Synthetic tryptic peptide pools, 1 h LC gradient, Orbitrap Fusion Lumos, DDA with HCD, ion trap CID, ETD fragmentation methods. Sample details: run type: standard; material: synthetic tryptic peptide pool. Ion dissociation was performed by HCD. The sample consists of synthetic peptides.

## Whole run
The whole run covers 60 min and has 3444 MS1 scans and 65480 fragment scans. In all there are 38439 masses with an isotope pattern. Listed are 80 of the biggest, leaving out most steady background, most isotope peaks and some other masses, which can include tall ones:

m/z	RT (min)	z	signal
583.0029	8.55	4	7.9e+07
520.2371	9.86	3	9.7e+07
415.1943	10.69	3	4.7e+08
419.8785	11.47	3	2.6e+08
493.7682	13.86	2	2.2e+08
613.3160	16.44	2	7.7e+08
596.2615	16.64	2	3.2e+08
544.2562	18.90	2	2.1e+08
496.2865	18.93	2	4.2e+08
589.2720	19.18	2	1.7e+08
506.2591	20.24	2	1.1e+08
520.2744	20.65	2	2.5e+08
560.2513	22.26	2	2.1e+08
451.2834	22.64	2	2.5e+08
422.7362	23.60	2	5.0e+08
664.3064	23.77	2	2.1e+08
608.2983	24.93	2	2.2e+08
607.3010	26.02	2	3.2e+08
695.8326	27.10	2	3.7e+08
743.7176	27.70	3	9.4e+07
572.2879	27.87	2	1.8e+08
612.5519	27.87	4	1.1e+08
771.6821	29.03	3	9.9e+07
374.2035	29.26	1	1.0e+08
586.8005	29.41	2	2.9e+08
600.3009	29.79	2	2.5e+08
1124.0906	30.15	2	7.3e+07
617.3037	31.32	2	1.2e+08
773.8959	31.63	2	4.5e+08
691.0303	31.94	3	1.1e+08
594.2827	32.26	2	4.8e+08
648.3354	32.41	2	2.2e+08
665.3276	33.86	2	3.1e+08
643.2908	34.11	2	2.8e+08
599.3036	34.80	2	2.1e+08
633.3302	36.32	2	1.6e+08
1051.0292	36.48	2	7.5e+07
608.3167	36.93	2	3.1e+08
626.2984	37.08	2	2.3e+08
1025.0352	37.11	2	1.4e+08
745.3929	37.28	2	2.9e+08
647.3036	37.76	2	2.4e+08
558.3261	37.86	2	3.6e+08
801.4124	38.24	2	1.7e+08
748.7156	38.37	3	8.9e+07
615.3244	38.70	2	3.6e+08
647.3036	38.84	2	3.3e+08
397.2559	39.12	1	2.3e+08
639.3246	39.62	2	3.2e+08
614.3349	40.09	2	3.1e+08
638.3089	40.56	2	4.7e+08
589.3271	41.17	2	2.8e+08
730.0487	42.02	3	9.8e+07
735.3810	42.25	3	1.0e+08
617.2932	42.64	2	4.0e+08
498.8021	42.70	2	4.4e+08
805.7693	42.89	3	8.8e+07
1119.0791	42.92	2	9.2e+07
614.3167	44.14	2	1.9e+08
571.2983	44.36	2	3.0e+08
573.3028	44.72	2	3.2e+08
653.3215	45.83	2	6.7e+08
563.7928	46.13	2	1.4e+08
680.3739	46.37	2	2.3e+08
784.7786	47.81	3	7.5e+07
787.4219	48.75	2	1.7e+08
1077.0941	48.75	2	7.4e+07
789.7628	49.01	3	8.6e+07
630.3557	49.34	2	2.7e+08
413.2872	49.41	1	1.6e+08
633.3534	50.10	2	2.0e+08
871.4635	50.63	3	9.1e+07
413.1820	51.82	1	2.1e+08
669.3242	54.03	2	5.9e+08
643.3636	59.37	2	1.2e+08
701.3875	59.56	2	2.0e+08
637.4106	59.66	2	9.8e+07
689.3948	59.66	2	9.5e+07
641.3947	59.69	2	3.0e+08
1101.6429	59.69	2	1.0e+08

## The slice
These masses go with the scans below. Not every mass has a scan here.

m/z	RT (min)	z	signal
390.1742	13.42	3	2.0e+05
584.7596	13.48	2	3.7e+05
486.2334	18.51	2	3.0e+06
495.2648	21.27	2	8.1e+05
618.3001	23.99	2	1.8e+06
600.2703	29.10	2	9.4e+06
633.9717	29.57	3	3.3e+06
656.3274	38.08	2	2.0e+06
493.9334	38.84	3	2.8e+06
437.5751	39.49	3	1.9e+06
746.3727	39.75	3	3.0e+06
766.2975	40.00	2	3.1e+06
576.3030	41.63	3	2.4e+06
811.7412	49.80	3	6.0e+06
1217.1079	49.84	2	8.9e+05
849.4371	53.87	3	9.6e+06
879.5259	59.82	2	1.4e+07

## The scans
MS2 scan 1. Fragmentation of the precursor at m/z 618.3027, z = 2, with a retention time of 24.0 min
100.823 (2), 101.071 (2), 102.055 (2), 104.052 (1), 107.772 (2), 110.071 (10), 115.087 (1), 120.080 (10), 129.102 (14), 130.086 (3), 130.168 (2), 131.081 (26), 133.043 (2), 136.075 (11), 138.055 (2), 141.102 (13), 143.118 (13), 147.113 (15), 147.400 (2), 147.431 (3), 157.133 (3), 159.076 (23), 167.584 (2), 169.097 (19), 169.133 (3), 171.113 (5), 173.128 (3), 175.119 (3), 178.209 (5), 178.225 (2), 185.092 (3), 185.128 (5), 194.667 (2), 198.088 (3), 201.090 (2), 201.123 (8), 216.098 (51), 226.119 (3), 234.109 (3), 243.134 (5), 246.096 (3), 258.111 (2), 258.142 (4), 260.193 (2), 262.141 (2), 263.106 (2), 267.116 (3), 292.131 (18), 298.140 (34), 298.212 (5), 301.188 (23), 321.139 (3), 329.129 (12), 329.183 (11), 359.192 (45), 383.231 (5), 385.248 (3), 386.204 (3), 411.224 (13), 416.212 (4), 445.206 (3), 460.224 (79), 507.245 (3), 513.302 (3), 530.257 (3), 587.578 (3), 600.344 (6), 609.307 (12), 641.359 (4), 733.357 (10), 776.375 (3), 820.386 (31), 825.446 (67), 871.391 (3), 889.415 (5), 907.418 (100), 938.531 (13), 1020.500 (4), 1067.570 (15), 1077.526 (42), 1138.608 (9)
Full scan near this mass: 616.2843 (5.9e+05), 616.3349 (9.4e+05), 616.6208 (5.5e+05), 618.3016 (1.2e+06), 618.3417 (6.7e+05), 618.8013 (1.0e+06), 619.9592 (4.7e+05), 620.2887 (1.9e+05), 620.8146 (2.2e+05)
Sequence: SAGLSSC[Carbamidomethyl]ITPDK
P(correct): 99%
Fragment ions: y8 907.418, b3 216.098, y3 359.192, y10 1077.526, y7 820.386, a2 131.081, b2 159.076, a4 301.188, y1 147.113, y1-H2O 129.102, internal GL-CO 143.118, b4 329.183, y6 733.357, internal LS 201.123, y8-H2O 889.415, internal GL 171.113, b5 416.212, y9 1020.500, internal GLS 258.142, y8-H2O++ 445.206, y10-H2O++ 530.257, y1-NH3 130.086, internal LS-CO 173.128, b3-H2O 198.088, y2 262.141, imm C(cam) 133.043

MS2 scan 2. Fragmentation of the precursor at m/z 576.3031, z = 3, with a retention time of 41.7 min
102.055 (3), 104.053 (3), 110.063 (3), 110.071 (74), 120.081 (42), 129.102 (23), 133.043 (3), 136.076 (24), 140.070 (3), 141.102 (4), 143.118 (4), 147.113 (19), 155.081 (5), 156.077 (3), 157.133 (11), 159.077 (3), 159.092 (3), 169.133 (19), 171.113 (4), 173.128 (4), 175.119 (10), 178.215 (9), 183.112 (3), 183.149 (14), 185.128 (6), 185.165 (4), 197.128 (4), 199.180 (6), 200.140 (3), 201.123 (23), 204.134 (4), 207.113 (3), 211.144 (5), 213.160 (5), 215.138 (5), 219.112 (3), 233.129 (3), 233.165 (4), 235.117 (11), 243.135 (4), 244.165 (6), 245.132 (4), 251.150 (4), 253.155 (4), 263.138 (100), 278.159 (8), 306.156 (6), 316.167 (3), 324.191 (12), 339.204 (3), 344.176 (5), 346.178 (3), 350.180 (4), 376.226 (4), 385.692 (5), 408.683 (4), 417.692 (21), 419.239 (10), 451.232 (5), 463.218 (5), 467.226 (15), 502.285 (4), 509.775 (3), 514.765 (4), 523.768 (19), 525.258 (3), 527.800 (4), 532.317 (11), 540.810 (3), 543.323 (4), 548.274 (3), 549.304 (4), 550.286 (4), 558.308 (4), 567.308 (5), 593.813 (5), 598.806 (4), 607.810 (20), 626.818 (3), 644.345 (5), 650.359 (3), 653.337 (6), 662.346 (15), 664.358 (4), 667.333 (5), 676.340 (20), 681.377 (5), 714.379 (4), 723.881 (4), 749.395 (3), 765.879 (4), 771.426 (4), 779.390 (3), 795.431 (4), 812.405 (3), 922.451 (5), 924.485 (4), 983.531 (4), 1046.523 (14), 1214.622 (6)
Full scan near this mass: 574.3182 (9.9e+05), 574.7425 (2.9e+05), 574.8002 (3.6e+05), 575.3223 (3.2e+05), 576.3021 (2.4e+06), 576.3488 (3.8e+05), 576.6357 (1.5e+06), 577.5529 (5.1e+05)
Sequence: HPMALHM[Oxidation]VLPAHLPF
P(correct): 95%
Fragment ions: y2 263.138, imm H 110.071, imm F 120.081, b7++ 417.692, b11++ 607.810, b12++ 676.340, b9++ 523.768, b8++ 467.226, b9 1046.523, internal LP-CO 183.149, b2 235.117, internal AL-CO 157.133, internal LPAH 419.239, b11 1214.622, internal AL 185.128, internal PAH 306.156, internal LP 211.144, b6++ 344.176, internal VL 213.160, b12-H2O++ 667.333, y6 681.377, b11-H2O++ 598.806, b7-H2O++ 408.683, y2-H2O 245.132, b9-H2O++ 514.765, internal VL-CO 185.165, y3 376.226, b13-H2O++ 723.881, internal LH 251.150, b5 550.286, y14++ 795.431, internal MAL 316.167, imm M 104.053

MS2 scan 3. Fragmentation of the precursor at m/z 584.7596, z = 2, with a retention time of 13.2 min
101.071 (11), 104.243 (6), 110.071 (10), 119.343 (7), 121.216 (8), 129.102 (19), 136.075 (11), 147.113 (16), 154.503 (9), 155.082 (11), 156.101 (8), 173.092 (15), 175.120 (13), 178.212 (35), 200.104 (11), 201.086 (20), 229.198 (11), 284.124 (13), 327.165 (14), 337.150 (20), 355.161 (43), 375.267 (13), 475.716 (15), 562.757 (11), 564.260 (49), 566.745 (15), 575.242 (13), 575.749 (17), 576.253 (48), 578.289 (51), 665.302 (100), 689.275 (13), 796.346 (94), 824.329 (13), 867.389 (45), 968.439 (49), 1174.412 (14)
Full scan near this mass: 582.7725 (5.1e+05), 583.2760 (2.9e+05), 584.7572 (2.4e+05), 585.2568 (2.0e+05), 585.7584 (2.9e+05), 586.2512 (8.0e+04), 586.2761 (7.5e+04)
Sequence: EATAMTTQC[Carbamidomethyl]R
P(correct): 99%
Fragment ions: y5 665.302, y6 796.346, y8 968.439, y4 564.260, p-NH3++ 576.253, y7 867.389, b4-H2O 355.161, b2 201.086, p-H2O++ 575.749, a2 173.092, y8-H2O++ 475.716, y1 175.120, b3-H2O 284.124, imm Q 101.071

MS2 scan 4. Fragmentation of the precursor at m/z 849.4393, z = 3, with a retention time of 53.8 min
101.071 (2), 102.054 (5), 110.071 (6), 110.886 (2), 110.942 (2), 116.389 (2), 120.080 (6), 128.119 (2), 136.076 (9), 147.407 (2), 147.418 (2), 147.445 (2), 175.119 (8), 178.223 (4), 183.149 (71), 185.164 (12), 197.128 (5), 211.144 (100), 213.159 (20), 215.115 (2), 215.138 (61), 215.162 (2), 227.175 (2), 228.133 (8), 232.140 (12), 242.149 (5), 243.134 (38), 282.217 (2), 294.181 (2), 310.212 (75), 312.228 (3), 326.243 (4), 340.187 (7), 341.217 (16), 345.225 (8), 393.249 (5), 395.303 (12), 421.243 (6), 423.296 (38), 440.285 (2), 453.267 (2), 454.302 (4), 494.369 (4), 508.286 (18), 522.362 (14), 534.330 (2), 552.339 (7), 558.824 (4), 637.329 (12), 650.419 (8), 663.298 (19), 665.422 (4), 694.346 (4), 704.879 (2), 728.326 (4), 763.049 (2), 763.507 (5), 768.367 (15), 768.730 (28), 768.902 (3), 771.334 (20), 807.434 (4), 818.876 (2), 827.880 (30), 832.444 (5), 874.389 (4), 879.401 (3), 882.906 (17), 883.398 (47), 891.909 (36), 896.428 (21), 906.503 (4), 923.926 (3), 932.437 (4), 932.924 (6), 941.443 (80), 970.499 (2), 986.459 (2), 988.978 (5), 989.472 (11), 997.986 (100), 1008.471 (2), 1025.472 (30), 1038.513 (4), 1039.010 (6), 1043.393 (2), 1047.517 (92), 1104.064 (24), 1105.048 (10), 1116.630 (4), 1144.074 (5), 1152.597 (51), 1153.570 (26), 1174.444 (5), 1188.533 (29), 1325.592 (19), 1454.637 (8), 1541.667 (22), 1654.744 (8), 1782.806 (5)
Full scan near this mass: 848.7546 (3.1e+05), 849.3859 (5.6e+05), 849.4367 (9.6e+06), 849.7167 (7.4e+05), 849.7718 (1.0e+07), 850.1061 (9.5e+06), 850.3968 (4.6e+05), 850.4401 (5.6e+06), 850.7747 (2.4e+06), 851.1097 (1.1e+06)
Sequence: LEPLVLVQLSEHYEQMEYLGR
P(correct): 99%
Fragment ions: internal PL 211.144, y16++ 997.986, y17++ 1047.517, y15++ 941.443, internal PLV 310.212, internal PL-CO 183.149, a2 215.138, y19++ 1152.597, y14-NH3++ 883.398, internal PLVL 423.296, b2 243.134, y14++ 891.909, y8 1025.472, y13++ 827.880, y9 1188.533, y19+++ 768.730, y18++ 1104.064, y12 1541.667, y7 896.428, y12++ 771.334, internal LV 213.159, y10 1325.592, y10++ 663.298, y4 508.286, y14-H2O++ 882.906, internal LVQ 341.217, y6 768.367, internal PLVLV 522.362, y2 232.140, y5 637.329, internal LV-CO 185.164, y16-NH3++ 989.472, imm Y 136.076, y3 345.225, internal VQ 228.133, y11 1454.637, y13 1654.744, internal PLVLVQ 650.419, y1 175.119, b5 552.339, b3 340.187, y17-NH3++ 1039.010, imm H 110.071, y15-NH3++ 932.924, y16-H2O++ 988.978, y19-NH3++ 1144.074, internal QL 242.149, y14 1782.806, imm E 102.054, b6 665.422, internal LVL 326.243, internal LVQL 454.302, y17-H2O++ 1038.513, y15-H2O++ 932.437, internal VLV 312.228, y7-NH3 879.401, imm Q 101.071, internal VLVQ 440.285, b5-H2O 534.330, y2-NH3 215.115, y13-H2O++ 818.876, b4 453.267

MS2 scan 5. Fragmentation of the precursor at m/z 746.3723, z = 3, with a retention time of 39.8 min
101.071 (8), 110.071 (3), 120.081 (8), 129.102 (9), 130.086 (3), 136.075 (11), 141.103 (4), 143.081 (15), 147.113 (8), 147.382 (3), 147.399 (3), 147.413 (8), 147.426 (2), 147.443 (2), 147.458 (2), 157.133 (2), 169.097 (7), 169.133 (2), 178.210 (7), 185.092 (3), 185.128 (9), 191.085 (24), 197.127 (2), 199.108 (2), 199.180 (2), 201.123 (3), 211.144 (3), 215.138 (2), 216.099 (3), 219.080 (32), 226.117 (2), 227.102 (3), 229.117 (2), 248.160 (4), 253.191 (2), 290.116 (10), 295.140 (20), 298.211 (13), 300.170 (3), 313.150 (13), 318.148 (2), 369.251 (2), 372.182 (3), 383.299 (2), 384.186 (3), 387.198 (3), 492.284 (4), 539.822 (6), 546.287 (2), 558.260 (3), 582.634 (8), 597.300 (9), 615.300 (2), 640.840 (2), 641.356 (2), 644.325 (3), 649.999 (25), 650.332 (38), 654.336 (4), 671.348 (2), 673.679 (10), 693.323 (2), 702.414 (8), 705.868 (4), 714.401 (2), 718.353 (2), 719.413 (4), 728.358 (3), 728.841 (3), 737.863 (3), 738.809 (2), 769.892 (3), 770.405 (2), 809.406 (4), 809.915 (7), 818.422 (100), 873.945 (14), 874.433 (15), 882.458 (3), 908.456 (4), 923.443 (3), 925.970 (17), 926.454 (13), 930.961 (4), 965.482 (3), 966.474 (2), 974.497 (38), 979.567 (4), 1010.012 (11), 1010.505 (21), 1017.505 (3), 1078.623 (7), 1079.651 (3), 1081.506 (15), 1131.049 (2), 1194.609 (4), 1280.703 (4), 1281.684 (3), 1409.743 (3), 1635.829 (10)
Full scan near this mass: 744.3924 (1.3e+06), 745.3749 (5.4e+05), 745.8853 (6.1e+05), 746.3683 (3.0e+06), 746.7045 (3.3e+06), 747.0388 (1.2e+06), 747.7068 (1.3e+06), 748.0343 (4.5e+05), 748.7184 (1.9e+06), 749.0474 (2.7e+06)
Sequence: SMAPSQPEESDVFLRAPFTK
P(correct): 99%
Fragment ions: y14++ 818.422, y17++ 974.497, y17+++ isotope 650.332, b2 219.080, y17+++ 649.999, a2 191.085, y18++ isotope 1010.505, internal PSQ-H2O 295.140, y16++ 925.970, y15-NH3++ isotope 874.433, y15-NH3++ 873.945, internal PSQ 313.150, y18++ 1010.012, b3 290.116, y14 1635.829, y18+++ 673.679, y1-H2O 129.102, imm Q 101.071, imm F 120.081, y1 147.113, internal AP 169.097, y9 1078.623, y14-NH3++ 809.915, y9++ 539.822, y8 979.567, y4 492.284, y11 1280.703, y14-H2O++ 809.406, y2 248.160, y6 719.413, internal AP-CO 141.103, y17-H2O++ 965.482, y13++ 769.892, y1-NH3 130.086, internal PE 227.102, internal SQ 216.099, y12 1409.743, internal APSQ 384.186, internal PS 185.092, y15++ 882.458, internal PE-CO 199.108, y11++ 640.840, y5-NH3 546.287, y13++ isotope 770.405, internal QP 226.117

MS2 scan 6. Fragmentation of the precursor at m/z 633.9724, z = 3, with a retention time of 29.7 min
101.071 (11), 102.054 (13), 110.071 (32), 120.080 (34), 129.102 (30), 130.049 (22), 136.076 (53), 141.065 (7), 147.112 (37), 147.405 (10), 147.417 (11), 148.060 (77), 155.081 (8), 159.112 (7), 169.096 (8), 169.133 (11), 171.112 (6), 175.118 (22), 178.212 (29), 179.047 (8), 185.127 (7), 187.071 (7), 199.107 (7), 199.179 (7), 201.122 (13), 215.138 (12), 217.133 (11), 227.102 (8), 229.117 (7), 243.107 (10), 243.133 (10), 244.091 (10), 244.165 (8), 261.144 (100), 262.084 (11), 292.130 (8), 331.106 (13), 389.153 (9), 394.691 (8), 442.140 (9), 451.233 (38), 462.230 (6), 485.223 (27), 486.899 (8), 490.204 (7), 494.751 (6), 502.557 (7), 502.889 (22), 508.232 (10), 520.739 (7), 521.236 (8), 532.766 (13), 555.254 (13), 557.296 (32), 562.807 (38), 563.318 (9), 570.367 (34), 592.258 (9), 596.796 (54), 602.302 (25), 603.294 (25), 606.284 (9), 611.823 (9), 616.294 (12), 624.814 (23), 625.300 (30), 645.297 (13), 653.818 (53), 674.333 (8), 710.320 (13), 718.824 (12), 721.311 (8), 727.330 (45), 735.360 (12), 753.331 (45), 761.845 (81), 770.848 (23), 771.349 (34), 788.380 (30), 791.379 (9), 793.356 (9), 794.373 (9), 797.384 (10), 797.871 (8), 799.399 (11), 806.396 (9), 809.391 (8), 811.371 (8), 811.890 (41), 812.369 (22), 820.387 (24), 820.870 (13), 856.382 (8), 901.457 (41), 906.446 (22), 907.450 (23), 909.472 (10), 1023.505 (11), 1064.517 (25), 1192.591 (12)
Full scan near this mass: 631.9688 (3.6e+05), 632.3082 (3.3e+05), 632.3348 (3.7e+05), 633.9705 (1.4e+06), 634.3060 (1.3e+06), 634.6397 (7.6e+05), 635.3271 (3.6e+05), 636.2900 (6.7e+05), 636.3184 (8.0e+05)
Sequence: TNHHLANLYQNM[Oxidation]SVLE
P(correct): 99%
Fragment ions: y2 261.144, b13-H2O++ 761.845, y1 148.060, b10++ 596.796, b11++ 653.818, imm Y 136.076, b12++ 727.330, b8 901.457, b8++ 451.233, b7-NH3 771.349, imm H 110.071, b7 788.380, b5 603.294, b9 1064.517, b14++ 820.387, b13++ 770.848, y1-H2O 130.049, b9++ 532.766, imm E 102.054, b11-NH3++ 645.297, b12-NH3++ 718.824, b10 1192.591, imm Q 101.071, internal NM[Oxidation] 262.084, y2-H2O 243.133, internal QN 243.107, b14-H2O++ 811.371, b6 674.333, b7++ 394.691, internal YQ 292.130, internal LA 185.127, b4 490.204, internal ANLY 462.230

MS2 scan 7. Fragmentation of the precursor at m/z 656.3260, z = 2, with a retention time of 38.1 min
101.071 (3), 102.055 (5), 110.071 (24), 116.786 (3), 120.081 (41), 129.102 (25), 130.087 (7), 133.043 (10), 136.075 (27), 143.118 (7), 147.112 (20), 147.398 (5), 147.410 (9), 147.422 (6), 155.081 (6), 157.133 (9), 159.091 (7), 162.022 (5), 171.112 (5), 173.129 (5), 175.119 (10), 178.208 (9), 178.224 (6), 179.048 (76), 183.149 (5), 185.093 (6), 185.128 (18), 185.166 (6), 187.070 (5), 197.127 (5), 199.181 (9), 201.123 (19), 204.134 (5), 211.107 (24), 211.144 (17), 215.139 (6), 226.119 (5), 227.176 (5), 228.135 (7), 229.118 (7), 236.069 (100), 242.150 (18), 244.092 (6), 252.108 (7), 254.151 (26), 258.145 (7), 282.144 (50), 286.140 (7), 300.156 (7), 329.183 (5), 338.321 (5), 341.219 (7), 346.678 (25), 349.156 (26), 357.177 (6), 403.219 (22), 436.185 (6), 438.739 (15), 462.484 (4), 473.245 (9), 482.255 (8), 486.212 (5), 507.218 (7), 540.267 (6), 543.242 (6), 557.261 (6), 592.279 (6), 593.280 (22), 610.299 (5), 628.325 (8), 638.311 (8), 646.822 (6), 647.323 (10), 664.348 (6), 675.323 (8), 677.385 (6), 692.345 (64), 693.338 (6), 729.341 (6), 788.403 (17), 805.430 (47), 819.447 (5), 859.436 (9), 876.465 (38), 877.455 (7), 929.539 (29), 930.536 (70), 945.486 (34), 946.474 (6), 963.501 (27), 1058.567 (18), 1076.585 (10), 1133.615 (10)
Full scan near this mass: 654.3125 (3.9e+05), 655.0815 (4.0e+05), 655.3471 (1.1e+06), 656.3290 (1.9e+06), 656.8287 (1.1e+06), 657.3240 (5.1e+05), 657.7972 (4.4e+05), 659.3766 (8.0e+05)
Sequence: HNLNNVIASLGC[Carbamidomethyl]
P(correct): 99%
Fragment ions: y2 236.069, y1 179.048, b6 692.345, b7 805.430, b8 876.465, b9-H2O 945.486, b9 963.501, y3 349.156, b6++ 346.678, imm H 110.071, b5 593.280, b7++ 403.219, internal SL 201.123, b10-H2O 1058.567, internal IA 185.128, b7-NH3 788.403, b8++ 438.739, b11 1133.615, imm C(cam) 133.043, b10 1076.585, p-H2O++ 647.323, b9-H2O++ 473.245, internal IA-CO 157.133, b8-NH3 859.436, b9++ 482.255, b6-NH3 675.323, internal LG-CO 143.118, internal NL 228.135, internal SLG 258.145, b8 isotope 877.455, b2 252.108, y5 507.218, b9-NH3 946.474, b6 isotope 693.338, a6 664.348, y4 436.185, internal ASLG 329.183, internal SL-CO 173.129, internal LG 171.112

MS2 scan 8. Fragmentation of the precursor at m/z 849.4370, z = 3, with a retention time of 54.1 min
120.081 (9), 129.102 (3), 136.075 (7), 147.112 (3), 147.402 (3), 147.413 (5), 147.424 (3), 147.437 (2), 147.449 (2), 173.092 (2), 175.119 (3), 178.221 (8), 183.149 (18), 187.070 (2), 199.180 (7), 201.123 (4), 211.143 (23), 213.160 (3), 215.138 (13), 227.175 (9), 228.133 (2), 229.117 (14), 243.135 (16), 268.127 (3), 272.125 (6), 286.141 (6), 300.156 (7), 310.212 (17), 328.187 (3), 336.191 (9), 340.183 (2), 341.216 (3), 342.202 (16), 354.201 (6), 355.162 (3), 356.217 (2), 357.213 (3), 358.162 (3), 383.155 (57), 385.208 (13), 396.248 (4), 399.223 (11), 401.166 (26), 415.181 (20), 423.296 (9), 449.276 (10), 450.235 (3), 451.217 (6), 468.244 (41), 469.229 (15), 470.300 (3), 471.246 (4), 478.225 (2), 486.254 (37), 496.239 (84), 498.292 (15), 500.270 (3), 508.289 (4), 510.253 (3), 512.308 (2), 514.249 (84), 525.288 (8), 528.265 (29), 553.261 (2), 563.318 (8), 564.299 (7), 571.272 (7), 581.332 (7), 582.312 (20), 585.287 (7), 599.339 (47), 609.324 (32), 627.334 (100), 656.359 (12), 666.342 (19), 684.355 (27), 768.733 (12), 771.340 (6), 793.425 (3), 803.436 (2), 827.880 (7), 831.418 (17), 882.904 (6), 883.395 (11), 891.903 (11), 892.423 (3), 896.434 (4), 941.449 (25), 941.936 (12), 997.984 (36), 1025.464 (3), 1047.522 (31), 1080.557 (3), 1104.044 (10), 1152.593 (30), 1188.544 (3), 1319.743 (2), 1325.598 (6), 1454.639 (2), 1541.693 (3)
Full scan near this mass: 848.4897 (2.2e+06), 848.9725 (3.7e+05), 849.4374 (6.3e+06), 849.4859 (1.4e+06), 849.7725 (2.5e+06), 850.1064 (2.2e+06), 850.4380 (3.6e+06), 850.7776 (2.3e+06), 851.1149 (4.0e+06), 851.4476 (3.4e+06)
The same precursor as scan 4 and at about the same time. The peaks in common include scan 4's y13++, y14++, y15++, y16++, y17++, y18++, y19++ and y19+++.
Sequence: LEPLVLVQLSEHYEQMEYLGR
P(correct): 99%
Fragment ions: y16++ 997.984, y17++ 1047.522, y19++ 1152.593, y15++ 941.449, b2 243.135, a2 215.138, y19+++ 768.733, y15++ isotope 941.936, y14-NH3++ 883.395, y14++ 891.903, y18++ 1104.044, imm Y 136.075, y13++ 827.880, y10 1325.598, y14-H2O++ 882.904, y12++ 771.340, y7 896.434, y4 508.289, y12 1541.693, y1 175.119, y9 1188.544, y8 1025.464, y11 1454.639, b3 340.183

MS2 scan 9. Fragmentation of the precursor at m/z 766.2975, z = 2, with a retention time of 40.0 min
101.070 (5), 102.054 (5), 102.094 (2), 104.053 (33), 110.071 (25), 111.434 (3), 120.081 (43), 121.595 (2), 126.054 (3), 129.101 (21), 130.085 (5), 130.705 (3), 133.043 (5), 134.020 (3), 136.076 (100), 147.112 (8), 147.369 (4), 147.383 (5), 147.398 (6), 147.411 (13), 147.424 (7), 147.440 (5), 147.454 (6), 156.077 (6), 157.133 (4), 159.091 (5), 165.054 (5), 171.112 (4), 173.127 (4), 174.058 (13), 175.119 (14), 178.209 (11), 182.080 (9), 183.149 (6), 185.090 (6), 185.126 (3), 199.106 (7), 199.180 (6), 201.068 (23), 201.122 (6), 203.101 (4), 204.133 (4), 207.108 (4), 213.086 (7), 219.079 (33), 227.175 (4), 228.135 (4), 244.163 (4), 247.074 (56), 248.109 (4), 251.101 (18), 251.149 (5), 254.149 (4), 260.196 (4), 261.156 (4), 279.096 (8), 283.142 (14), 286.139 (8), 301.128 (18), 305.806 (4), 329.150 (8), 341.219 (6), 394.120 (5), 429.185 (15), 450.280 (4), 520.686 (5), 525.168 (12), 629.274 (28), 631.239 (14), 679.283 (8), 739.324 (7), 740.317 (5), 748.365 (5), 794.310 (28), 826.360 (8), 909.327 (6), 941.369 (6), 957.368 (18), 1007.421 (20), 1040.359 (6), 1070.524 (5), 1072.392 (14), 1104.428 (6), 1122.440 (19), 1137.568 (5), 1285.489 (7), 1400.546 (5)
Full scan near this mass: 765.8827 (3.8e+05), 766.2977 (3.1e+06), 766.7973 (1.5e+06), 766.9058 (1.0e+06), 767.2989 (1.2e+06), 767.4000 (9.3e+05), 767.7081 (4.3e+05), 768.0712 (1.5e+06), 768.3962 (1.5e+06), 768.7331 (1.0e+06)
Sequence: MDYDSYQHYFY
P(correct): 99%
Fragment ions: imm Y 136.076, b2 247.074, imm F 120.081, a2 219.079, imm M 104.053, y4 629.274, imm H 110.071, y7 1007.421, y8 1122.440, internal HY 301.128, internal SY 251.101, internal YQH 429.185, b4 525.168, y1 182.080, internal DY 279.096, y2 329.150, y9 1285.489, y8-H2O 1104.428, b8 1040.359, internal DYD 394.120, imm Q 101.070, y5-NH3 740.317, b8++ 520.686, y10 1400.546

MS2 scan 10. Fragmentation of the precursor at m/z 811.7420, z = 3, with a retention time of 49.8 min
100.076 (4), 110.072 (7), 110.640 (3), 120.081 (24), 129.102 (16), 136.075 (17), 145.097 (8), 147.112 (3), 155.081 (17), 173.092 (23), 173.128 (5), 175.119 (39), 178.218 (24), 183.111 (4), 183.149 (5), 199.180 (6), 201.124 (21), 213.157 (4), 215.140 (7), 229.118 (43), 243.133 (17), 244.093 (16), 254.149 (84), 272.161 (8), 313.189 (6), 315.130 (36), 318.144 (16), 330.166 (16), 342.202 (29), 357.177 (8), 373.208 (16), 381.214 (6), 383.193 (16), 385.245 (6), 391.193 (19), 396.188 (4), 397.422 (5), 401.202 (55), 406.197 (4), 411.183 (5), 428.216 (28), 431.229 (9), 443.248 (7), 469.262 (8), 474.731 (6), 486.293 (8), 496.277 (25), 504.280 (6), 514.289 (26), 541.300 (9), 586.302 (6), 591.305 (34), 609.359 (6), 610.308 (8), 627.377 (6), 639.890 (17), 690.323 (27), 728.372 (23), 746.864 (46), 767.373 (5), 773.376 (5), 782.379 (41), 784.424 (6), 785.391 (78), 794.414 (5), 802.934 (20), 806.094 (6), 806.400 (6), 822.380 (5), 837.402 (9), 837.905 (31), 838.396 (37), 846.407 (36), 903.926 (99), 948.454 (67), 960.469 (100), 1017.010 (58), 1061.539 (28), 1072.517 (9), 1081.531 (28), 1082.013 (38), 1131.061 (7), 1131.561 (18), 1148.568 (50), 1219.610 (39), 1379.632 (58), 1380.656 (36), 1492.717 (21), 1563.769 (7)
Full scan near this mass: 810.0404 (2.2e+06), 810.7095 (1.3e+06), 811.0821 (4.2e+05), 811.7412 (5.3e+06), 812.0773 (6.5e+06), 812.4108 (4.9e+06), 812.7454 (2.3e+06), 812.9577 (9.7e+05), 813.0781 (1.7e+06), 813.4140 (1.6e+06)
Sequence: ATVELLDQALC[Carbamidomethyl]ASLYGHSLTDR
P(correct): 99%
Fragment ions: y17++ 960.469, y16++ 903.926, b3-H2O 254.149, y7 785.391, y8 948.454, y12 1379.632, y18++ 1017.010, b4 401.202, y10 1148.568, y13++ 746.864, internal VE 229.118, y14++ 782.379, y1 175.119, y11 1219.610, y15-NH3++ isotope 838.396, internal DQA 315.130, y15++ 846.407, y12 isotope 1380.656, y5 591.305, y15-NH3++ 837.905, internal VEL 342.202, y9 1061.539, y19++ 1081.531, internal LDQA 428.216, y12++ 690.323, b5 514.289, b5-H2O 496.277, y6 728.372, b2 173.092, y13 1492.717, internal TV 201.124, y3 391.193, y10-NH3 1131.561, imm Y 136.075, internal EL 243.133, b2-H2O 155.081, b4-H2O 383.193, internal DQ 244.093, internal TVE 330.166, a4 373.208, y15-H2O++ 837.402, a5 486.293, y11++ 610.308, a2 145.097, b3 272.161, internal LDQ 357.177, y14 1563.769, internal LT 215.140, y20++ 1131.061, imm H 110.072, internal TVEL 443.248, b6-H2O 609.359, internal QAL 313.189, y4 504.280, y8++ 474.731, b6 627.377, y14-H2O++ 773.376, y7-H2O 767.373, internal TV-CO 173.128, internal TV-H2O 183.111

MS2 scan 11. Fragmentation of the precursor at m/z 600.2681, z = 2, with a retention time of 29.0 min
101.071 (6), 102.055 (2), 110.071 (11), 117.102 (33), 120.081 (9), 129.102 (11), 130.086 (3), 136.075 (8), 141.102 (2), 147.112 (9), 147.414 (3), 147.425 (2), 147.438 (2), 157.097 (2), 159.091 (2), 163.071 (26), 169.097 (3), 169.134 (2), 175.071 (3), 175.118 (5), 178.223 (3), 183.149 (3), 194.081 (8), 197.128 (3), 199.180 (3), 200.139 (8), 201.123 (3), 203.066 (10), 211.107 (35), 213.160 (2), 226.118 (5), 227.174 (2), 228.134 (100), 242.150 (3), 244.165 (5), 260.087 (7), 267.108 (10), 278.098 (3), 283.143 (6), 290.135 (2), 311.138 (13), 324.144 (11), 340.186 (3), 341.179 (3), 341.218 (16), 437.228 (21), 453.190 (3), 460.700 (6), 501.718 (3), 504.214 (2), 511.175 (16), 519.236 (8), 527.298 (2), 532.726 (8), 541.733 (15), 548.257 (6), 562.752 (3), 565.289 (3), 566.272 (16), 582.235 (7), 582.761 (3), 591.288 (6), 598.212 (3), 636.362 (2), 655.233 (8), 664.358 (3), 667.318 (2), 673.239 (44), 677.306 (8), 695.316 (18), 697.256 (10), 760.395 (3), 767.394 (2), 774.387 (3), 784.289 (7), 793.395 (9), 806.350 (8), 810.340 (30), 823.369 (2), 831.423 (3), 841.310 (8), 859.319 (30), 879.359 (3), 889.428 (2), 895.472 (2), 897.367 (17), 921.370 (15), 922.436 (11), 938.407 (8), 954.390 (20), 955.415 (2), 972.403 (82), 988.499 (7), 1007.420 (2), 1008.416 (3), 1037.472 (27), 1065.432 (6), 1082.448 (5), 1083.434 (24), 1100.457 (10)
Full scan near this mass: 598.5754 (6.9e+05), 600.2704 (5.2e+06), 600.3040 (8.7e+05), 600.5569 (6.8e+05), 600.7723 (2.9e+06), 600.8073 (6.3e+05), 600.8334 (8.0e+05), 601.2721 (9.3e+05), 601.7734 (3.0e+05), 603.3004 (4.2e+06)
Sequence: VQLWHEEDSG
P(correct): 99%
Fragment ions: b2 228.134, y8 972.403, y6 673.239, b2-NH3 211.107, y7 859.319, b8 1037.472, y2 163.071, y9-NH3 1083.434, internal LWH 437.228, y8-H2O 954.390, internal LWHE 566.272, internal HEED 511.175, b3 341.218, y9-H2O++ 541.733, internal WH 324.144, imm H 110.071, b7 922.436, internal HE 267.108, internal DS 203.066, y9 1100.457, b6 793.395, y7-H2O 841.310, y6-H2O 655.233, b8++ 519.236, a2 200.139, internal WHEE 582.235, y3-H2O 260.087, imm Q 101.071, y9-H2O 1082.448, internal DS-CO 175.071, y3 278.098, b5 664.358, internal WHE 453.190, b9++ 562.752, internal QL 242.150, internal QLWH 565.289, imm W 159.091, a5 636.362, b4 527.298, imm E 102.055

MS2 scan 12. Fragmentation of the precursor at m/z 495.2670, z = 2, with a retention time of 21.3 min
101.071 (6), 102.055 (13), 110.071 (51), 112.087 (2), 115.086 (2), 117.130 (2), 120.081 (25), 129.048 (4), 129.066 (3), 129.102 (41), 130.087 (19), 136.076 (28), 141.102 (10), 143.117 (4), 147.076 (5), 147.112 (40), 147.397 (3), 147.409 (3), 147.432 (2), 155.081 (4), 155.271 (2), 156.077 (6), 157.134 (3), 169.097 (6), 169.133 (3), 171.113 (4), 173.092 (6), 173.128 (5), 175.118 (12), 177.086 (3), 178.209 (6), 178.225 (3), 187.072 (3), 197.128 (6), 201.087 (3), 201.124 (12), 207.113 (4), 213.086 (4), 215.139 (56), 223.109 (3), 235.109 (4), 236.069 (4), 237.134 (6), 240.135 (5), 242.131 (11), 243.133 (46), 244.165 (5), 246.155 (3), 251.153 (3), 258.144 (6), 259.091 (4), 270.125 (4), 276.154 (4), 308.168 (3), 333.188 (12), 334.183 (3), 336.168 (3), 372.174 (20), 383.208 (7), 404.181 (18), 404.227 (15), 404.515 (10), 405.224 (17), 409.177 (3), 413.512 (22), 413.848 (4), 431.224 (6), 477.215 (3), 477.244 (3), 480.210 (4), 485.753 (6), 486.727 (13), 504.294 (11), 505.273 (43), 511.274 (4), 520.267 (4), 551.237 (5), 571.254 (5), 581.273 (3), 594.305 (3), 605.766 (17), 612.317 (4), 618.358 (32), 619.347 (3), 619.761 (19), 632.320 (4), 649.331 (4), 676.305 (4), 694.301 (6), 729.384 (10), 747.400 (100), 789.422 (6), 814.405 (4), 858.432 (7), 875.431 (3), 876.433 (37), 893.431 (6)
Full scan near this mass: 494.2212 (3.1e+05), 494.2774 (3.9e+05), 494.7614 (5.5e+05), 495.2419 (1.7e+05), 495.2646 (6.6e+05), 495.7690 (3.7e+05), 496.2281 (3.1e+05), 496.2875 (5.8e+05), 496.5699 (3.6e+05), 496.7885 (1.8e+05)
Sequence: IEELTASAR
P(correct): 99%
Fragment ions: y7 747.400, a2 215.139, b2 243.133, y5 505.273, y8 876.433, y6 618.358, b3 372.174, y4 404.227, imm E 102.055, y1 175.118, y3 333.188, y7-H2O 729.384, y8-H2O 858.432, y2 246.155, imm R-NH3 112.087

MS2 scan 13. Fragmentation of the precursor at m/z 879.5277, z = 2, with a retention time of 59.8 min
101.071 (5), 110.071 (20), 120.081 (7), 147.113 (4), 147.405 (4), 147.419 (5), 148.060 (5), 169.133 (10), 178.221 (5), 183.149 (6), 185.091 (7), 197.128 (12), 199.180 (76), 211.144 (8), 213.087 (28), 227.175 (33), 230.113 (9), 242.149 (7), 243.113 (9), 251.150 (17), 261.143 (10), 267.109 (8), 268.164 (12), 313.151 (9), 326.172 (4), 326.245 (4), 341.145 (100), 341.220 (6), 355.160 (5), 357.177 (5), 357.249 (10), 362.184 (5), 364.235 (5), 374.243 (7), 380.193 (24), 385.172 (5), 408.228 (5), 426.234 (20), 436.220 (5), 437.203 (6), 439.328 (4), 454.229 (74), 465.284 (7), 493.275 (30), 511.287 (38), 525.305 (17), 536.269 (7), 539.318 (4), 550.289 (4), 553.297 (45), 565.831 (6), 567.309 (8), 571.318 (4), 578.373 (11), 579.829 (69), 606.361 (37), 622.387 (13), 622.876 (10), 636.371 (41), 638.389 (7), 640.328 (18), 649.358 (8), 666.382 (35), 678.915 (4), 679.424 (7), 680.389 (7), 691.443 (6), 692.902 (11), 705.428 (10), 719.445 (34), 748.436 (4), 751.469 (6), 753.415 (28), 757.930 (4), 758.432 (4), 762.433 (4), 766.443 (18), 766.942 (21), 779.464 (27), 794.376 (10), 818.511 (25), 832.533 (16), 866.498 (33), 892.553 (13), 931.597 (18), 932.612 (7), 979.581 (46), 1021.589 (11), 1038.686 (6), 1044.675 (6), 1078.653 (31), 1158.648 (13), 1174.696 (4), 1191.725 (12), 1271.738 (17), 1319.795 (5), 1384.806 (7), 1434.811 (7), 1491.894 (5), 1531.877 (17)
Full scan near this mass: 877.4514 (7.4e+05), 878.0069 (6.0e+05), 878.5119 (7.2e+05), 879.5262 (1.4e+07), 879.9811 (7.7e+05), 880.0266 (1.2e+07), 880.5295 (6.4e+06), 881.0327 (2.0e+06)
Sequence: LLPDQLVLLLEHLLE
P(correct): 99%
Fragment ions: internal PDQ 341.145, a2 199.180, internal LPDQ 454.229, y8 979.581, internal PDQLV 553.297, y4 511.287, internal PDQLVL 666.382, b2 227.175, y7 866.498, y9 1078.653, y4-H2O 493.275, y6 753.415, b7 779.464, internal LEH 380.193, y13++ isotope 766.942, imm H 110.071, y5 640.328, y13++ 766.443, y13 1531.877, b8 892.553, y10 1191.725, b12++ 692.902, y2 261.143, b5 567.309, b12 1384.806, b6 680.389, y12 1434.811, internal QLV 341.220, a7 751.469, imm Q 101.071, y11 1319.795, y1 148.060, internal DQL 357.177, internal LEH-H2O 362.184, internal HLL 364.235, a5 539.318, internal LPD 326.172, y13-NH3++ isotope 758.432, b7-NH3 762.433, internal LVLL 439.328, internal LVL 326.245, b5-NH3 550.289, y13-NH3++ 757.930

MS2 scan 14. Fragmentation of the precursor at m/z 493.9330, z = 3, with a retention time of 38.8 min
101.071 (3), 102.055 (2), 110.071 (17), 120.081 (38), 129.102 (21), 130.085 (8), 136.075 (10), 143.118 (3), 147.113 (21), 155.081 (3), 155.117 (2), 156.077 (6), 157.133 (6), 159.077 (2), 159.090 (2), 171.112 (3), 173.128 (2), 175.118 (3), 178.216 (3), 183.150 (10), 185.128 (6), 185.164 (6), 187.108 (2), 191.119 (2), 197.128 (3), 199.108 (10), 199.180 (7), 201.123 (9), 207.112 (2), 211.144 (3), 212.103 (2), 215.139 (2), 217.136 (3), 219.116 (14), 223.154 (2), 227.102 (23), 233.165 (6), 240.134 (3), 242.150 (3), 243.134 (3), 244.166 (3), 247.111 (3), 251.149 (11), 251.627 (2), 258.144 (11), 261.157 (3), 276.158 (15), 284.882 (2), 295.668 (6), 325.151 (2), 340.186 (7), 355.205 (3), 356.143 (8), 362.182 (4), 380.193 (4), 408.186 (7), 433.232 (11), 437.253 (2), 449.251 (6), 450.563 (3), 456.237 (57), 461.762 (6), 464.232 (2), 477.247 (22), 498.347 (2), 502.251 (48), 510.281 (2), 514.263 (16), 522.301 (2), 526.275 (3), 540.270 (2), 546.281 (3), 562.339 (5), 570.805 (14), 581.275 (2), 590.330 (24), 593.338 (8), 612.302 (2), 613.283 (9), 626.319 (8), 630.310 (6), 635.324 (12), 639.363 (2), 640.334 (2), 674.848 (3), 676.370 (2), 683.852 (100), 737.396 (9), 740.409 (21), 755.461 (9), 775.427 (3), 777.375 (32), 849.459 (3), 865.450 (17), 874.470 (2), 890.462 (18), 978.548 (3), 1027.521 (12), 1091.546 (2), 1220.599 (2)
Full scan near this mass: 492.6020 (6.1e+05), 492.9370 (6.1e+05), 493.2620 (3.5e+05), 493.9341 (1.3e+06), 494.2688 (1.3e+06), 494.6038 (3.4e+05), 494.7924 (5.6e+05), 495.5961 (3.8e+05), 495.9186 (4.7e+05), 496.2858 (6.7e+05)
Sequence: LPELHIFQPEEK
P(correct): 99%
Fragment ions: y11++ 683.852, y11+++ 456.237, y4 502.251, imm F 120.081, y6 777.375, b5 590.330, internal PE 227.102, internal PELH 477.247, y1-H2O 129.102, y1 147.113, y7 890.462, imm H 110.071, y8++ 514.263, y2 276.158, y9++ 570.805, y8 1027.521, y10++ 635.324, internal LH 251.149, y2-H2O 258.144, a2 183.150, internal PE-CO 199.108, y5-NH3 613.283, internal PELHIF 737.396, internal PEE 356.143, y10-H2O++ 626.319, y1-NH3 130.085, b3 340.186, y5 630.310, b5++ 295.668, internal IF-CO 233.165, a5 562.339, internal ELH 380.193, internal ELH-H2O 362.182, y11-H2O++ 674.848, b2 211.144, internal HIFQ 526.275, imm Q 101.071, internal EL 243.134, internal IF 261.157, b8 978.548, internal EL-CO 215.139, y5-H2O 612.302, imm E 102.055, y4++ 251.627, internal LH-CO 223.154

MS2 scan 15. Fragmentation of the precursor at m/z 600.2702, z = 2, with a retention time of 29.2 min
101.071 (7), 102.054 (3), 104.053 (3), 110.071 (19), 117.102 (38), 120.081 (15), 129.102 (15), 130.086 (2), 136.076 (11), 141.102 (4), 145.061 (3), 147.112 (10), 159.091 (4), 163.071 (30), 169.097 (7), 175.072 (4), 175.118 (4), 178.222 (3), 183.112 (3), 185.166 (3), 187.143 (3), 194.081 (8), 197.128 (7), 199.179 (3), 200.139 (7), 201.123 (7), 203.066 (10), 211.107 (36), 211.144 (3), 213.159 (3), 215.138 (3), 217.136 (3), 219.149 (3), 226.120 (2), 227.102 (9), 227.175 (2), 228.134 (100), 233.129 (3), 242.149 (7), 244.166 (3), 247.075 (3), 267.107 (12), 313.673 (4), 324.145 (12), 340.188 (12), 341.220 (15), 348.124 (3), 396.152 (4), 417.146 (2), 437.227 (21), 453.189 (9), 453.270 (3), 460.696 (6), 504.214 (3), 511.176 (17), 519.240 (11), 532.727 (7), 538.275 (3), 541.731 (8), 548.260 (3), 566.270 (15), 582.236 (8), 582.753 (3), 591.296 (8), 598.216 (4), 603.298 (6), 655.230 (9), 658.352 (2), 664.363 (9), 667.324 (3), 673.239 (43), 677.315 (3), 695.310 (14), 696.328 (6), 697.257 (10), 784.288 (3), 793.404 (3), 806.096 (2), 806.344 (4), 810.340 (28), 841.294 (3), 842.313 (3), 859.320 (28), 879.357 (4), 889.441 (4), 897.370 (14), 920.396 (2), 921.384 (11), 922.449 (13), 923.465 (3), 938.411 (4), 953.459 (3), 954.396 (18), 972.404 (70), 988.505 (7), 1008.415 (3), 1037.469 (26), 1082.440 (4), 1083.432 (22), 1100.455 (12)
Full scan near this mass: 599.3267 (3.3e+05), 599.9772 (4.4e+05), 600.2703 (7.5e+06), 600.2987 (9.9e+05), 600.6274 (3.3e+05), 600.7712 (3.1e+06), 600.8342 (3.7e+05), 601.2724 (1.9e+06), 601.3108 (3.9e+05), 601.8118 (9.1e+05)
The same precursor as scan 11 and at about the same time. Shared peaks include scan 11's b7, b8, b8++, y2, y6, y7, y8 and y9.
Sequence: VQLWHEEDSG
P(correct): 99%
Fragment ions: b2 228.134, y8 972.404, y6 673.239, b2-NH3 211.107, y2 163.071, y7 859.320, b8 1037.469, y9-NH3 1083.432, internal LWH 437.227, imm H 110.071, y8-H2O 954.396, internal HEED 511.176, internal LWHE 566.270, b3 341.220, b7 922.449, internal WH 324.145, y9 1100.455, internal HE 267.107, b8++ 519.240, internal DS 203.066, y6-H2O 655.230, internal WHE 453.189, b5 664.363, internal WHEE 582.236, y9-H2O++ 541.731, imm Q 101.071, internal QL 242.149, a2 200.139, y9-H2O 1082.440, internal HEE 396.152, internal DS-CO 175.072, imm W 159.091, b6 793.404, y2-H2O 145.061, imm E 102.054, y7-H2O 841.294, b7 isotope 923.465

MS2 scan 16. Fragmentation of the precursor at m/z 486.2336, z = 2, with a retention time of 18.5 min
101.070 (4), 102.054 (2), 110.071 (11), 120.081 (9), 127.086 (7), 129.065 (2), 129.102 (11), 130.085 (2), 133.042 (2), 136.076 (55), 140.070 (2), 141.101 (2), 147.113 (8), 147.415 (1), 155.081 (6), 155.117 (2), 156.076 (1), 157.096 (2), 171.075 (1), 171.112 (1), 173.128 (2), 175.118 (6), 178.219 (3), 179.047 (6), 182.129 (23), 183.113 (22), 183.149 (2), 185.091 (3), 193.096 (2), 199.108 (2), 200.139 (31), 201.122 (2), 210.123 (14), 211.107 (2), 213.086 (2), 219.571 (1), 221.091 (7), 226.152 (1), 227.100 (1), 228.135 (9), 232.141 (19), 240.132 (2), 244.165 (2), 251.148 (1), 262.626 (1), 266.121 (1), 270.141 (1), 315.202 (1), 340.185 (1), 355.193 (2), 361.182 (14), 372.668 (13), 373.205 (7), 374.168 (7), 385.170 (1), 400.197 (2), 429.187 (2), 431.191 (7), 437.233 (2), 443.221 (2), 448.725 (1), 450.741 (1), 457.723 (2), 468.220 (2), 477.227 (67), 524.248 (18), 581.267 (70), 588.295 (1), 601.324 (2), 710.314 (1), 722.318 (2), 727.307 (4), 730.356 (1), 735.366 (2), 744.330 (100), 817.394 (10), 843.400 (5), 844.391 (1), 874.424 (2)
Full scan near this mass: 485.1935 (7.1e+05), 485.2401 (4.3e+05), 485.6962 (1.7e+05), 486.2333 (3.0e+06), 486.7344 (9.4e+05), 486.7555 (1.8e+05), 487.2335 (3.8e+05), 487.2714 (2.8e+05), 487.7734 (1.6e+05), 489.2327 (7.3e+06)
Sequence: QVYGYEGR
P(correct): 99%
Fragment ions: y6 744.330, y5 581.267, p-H2O++ 477.227, imm Y 136.076, a2 200.139, y2 232.141, y4 524.248, b2-H2O 210.123, y3 361.182, y6++ 372.668, b2 228.135, internal YG 221.091, b3-NH3 374.168, b4-NH3 431.191, y1 175.118, y7 843.400, a1 101.070, y6-NH3 727.307, b2-NH3 211.107, imm E 102.054, internal YG-CO 193.096, b6-H2O 722.318, y7 isotope 844.391, y4++ 262.626

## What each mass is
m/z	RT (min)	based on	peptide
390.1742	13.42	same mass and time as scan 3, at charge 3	EATAMTTQC[Carbamidomethyl]R
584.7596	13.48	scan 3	EATAMTTQC[Carbamidomethyl]R
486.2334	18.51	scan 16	QVYGYEGR
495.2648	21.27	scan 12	IEELTASAR
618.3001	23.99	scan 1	SAGLSSC[Carbamidomethyl]ITPDK
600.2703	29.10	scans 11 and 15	VQLWHEEDSG
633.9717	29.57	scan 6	TNHHLANLYQNM[Oxidation]SVLE
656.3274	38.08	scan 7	HNLNNVIASLGC[Carbamidomethyl]
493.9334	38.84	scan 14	LPELHIFQPEEK
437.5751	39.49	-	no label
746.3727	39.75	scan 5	SMAPSQPEESDVFLRAPFTK
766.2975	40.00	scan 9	MDYDSYQHYFY
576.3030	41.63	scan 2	HPMALHM[Oxidation]VLPAHLPF
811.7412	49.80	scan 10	ATVELLDQALC[Carbamidomethyl]ASLYGHSLTDR
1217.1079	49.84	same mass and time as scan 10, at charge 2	ATVELLDQALC[Carbamidomethyl]ASLYGHSLTDR
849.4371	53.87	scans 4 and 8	LEPLVLVQLSEHYEQMEYLGR
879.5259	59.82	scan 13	LLPDQLVLLLEHLLE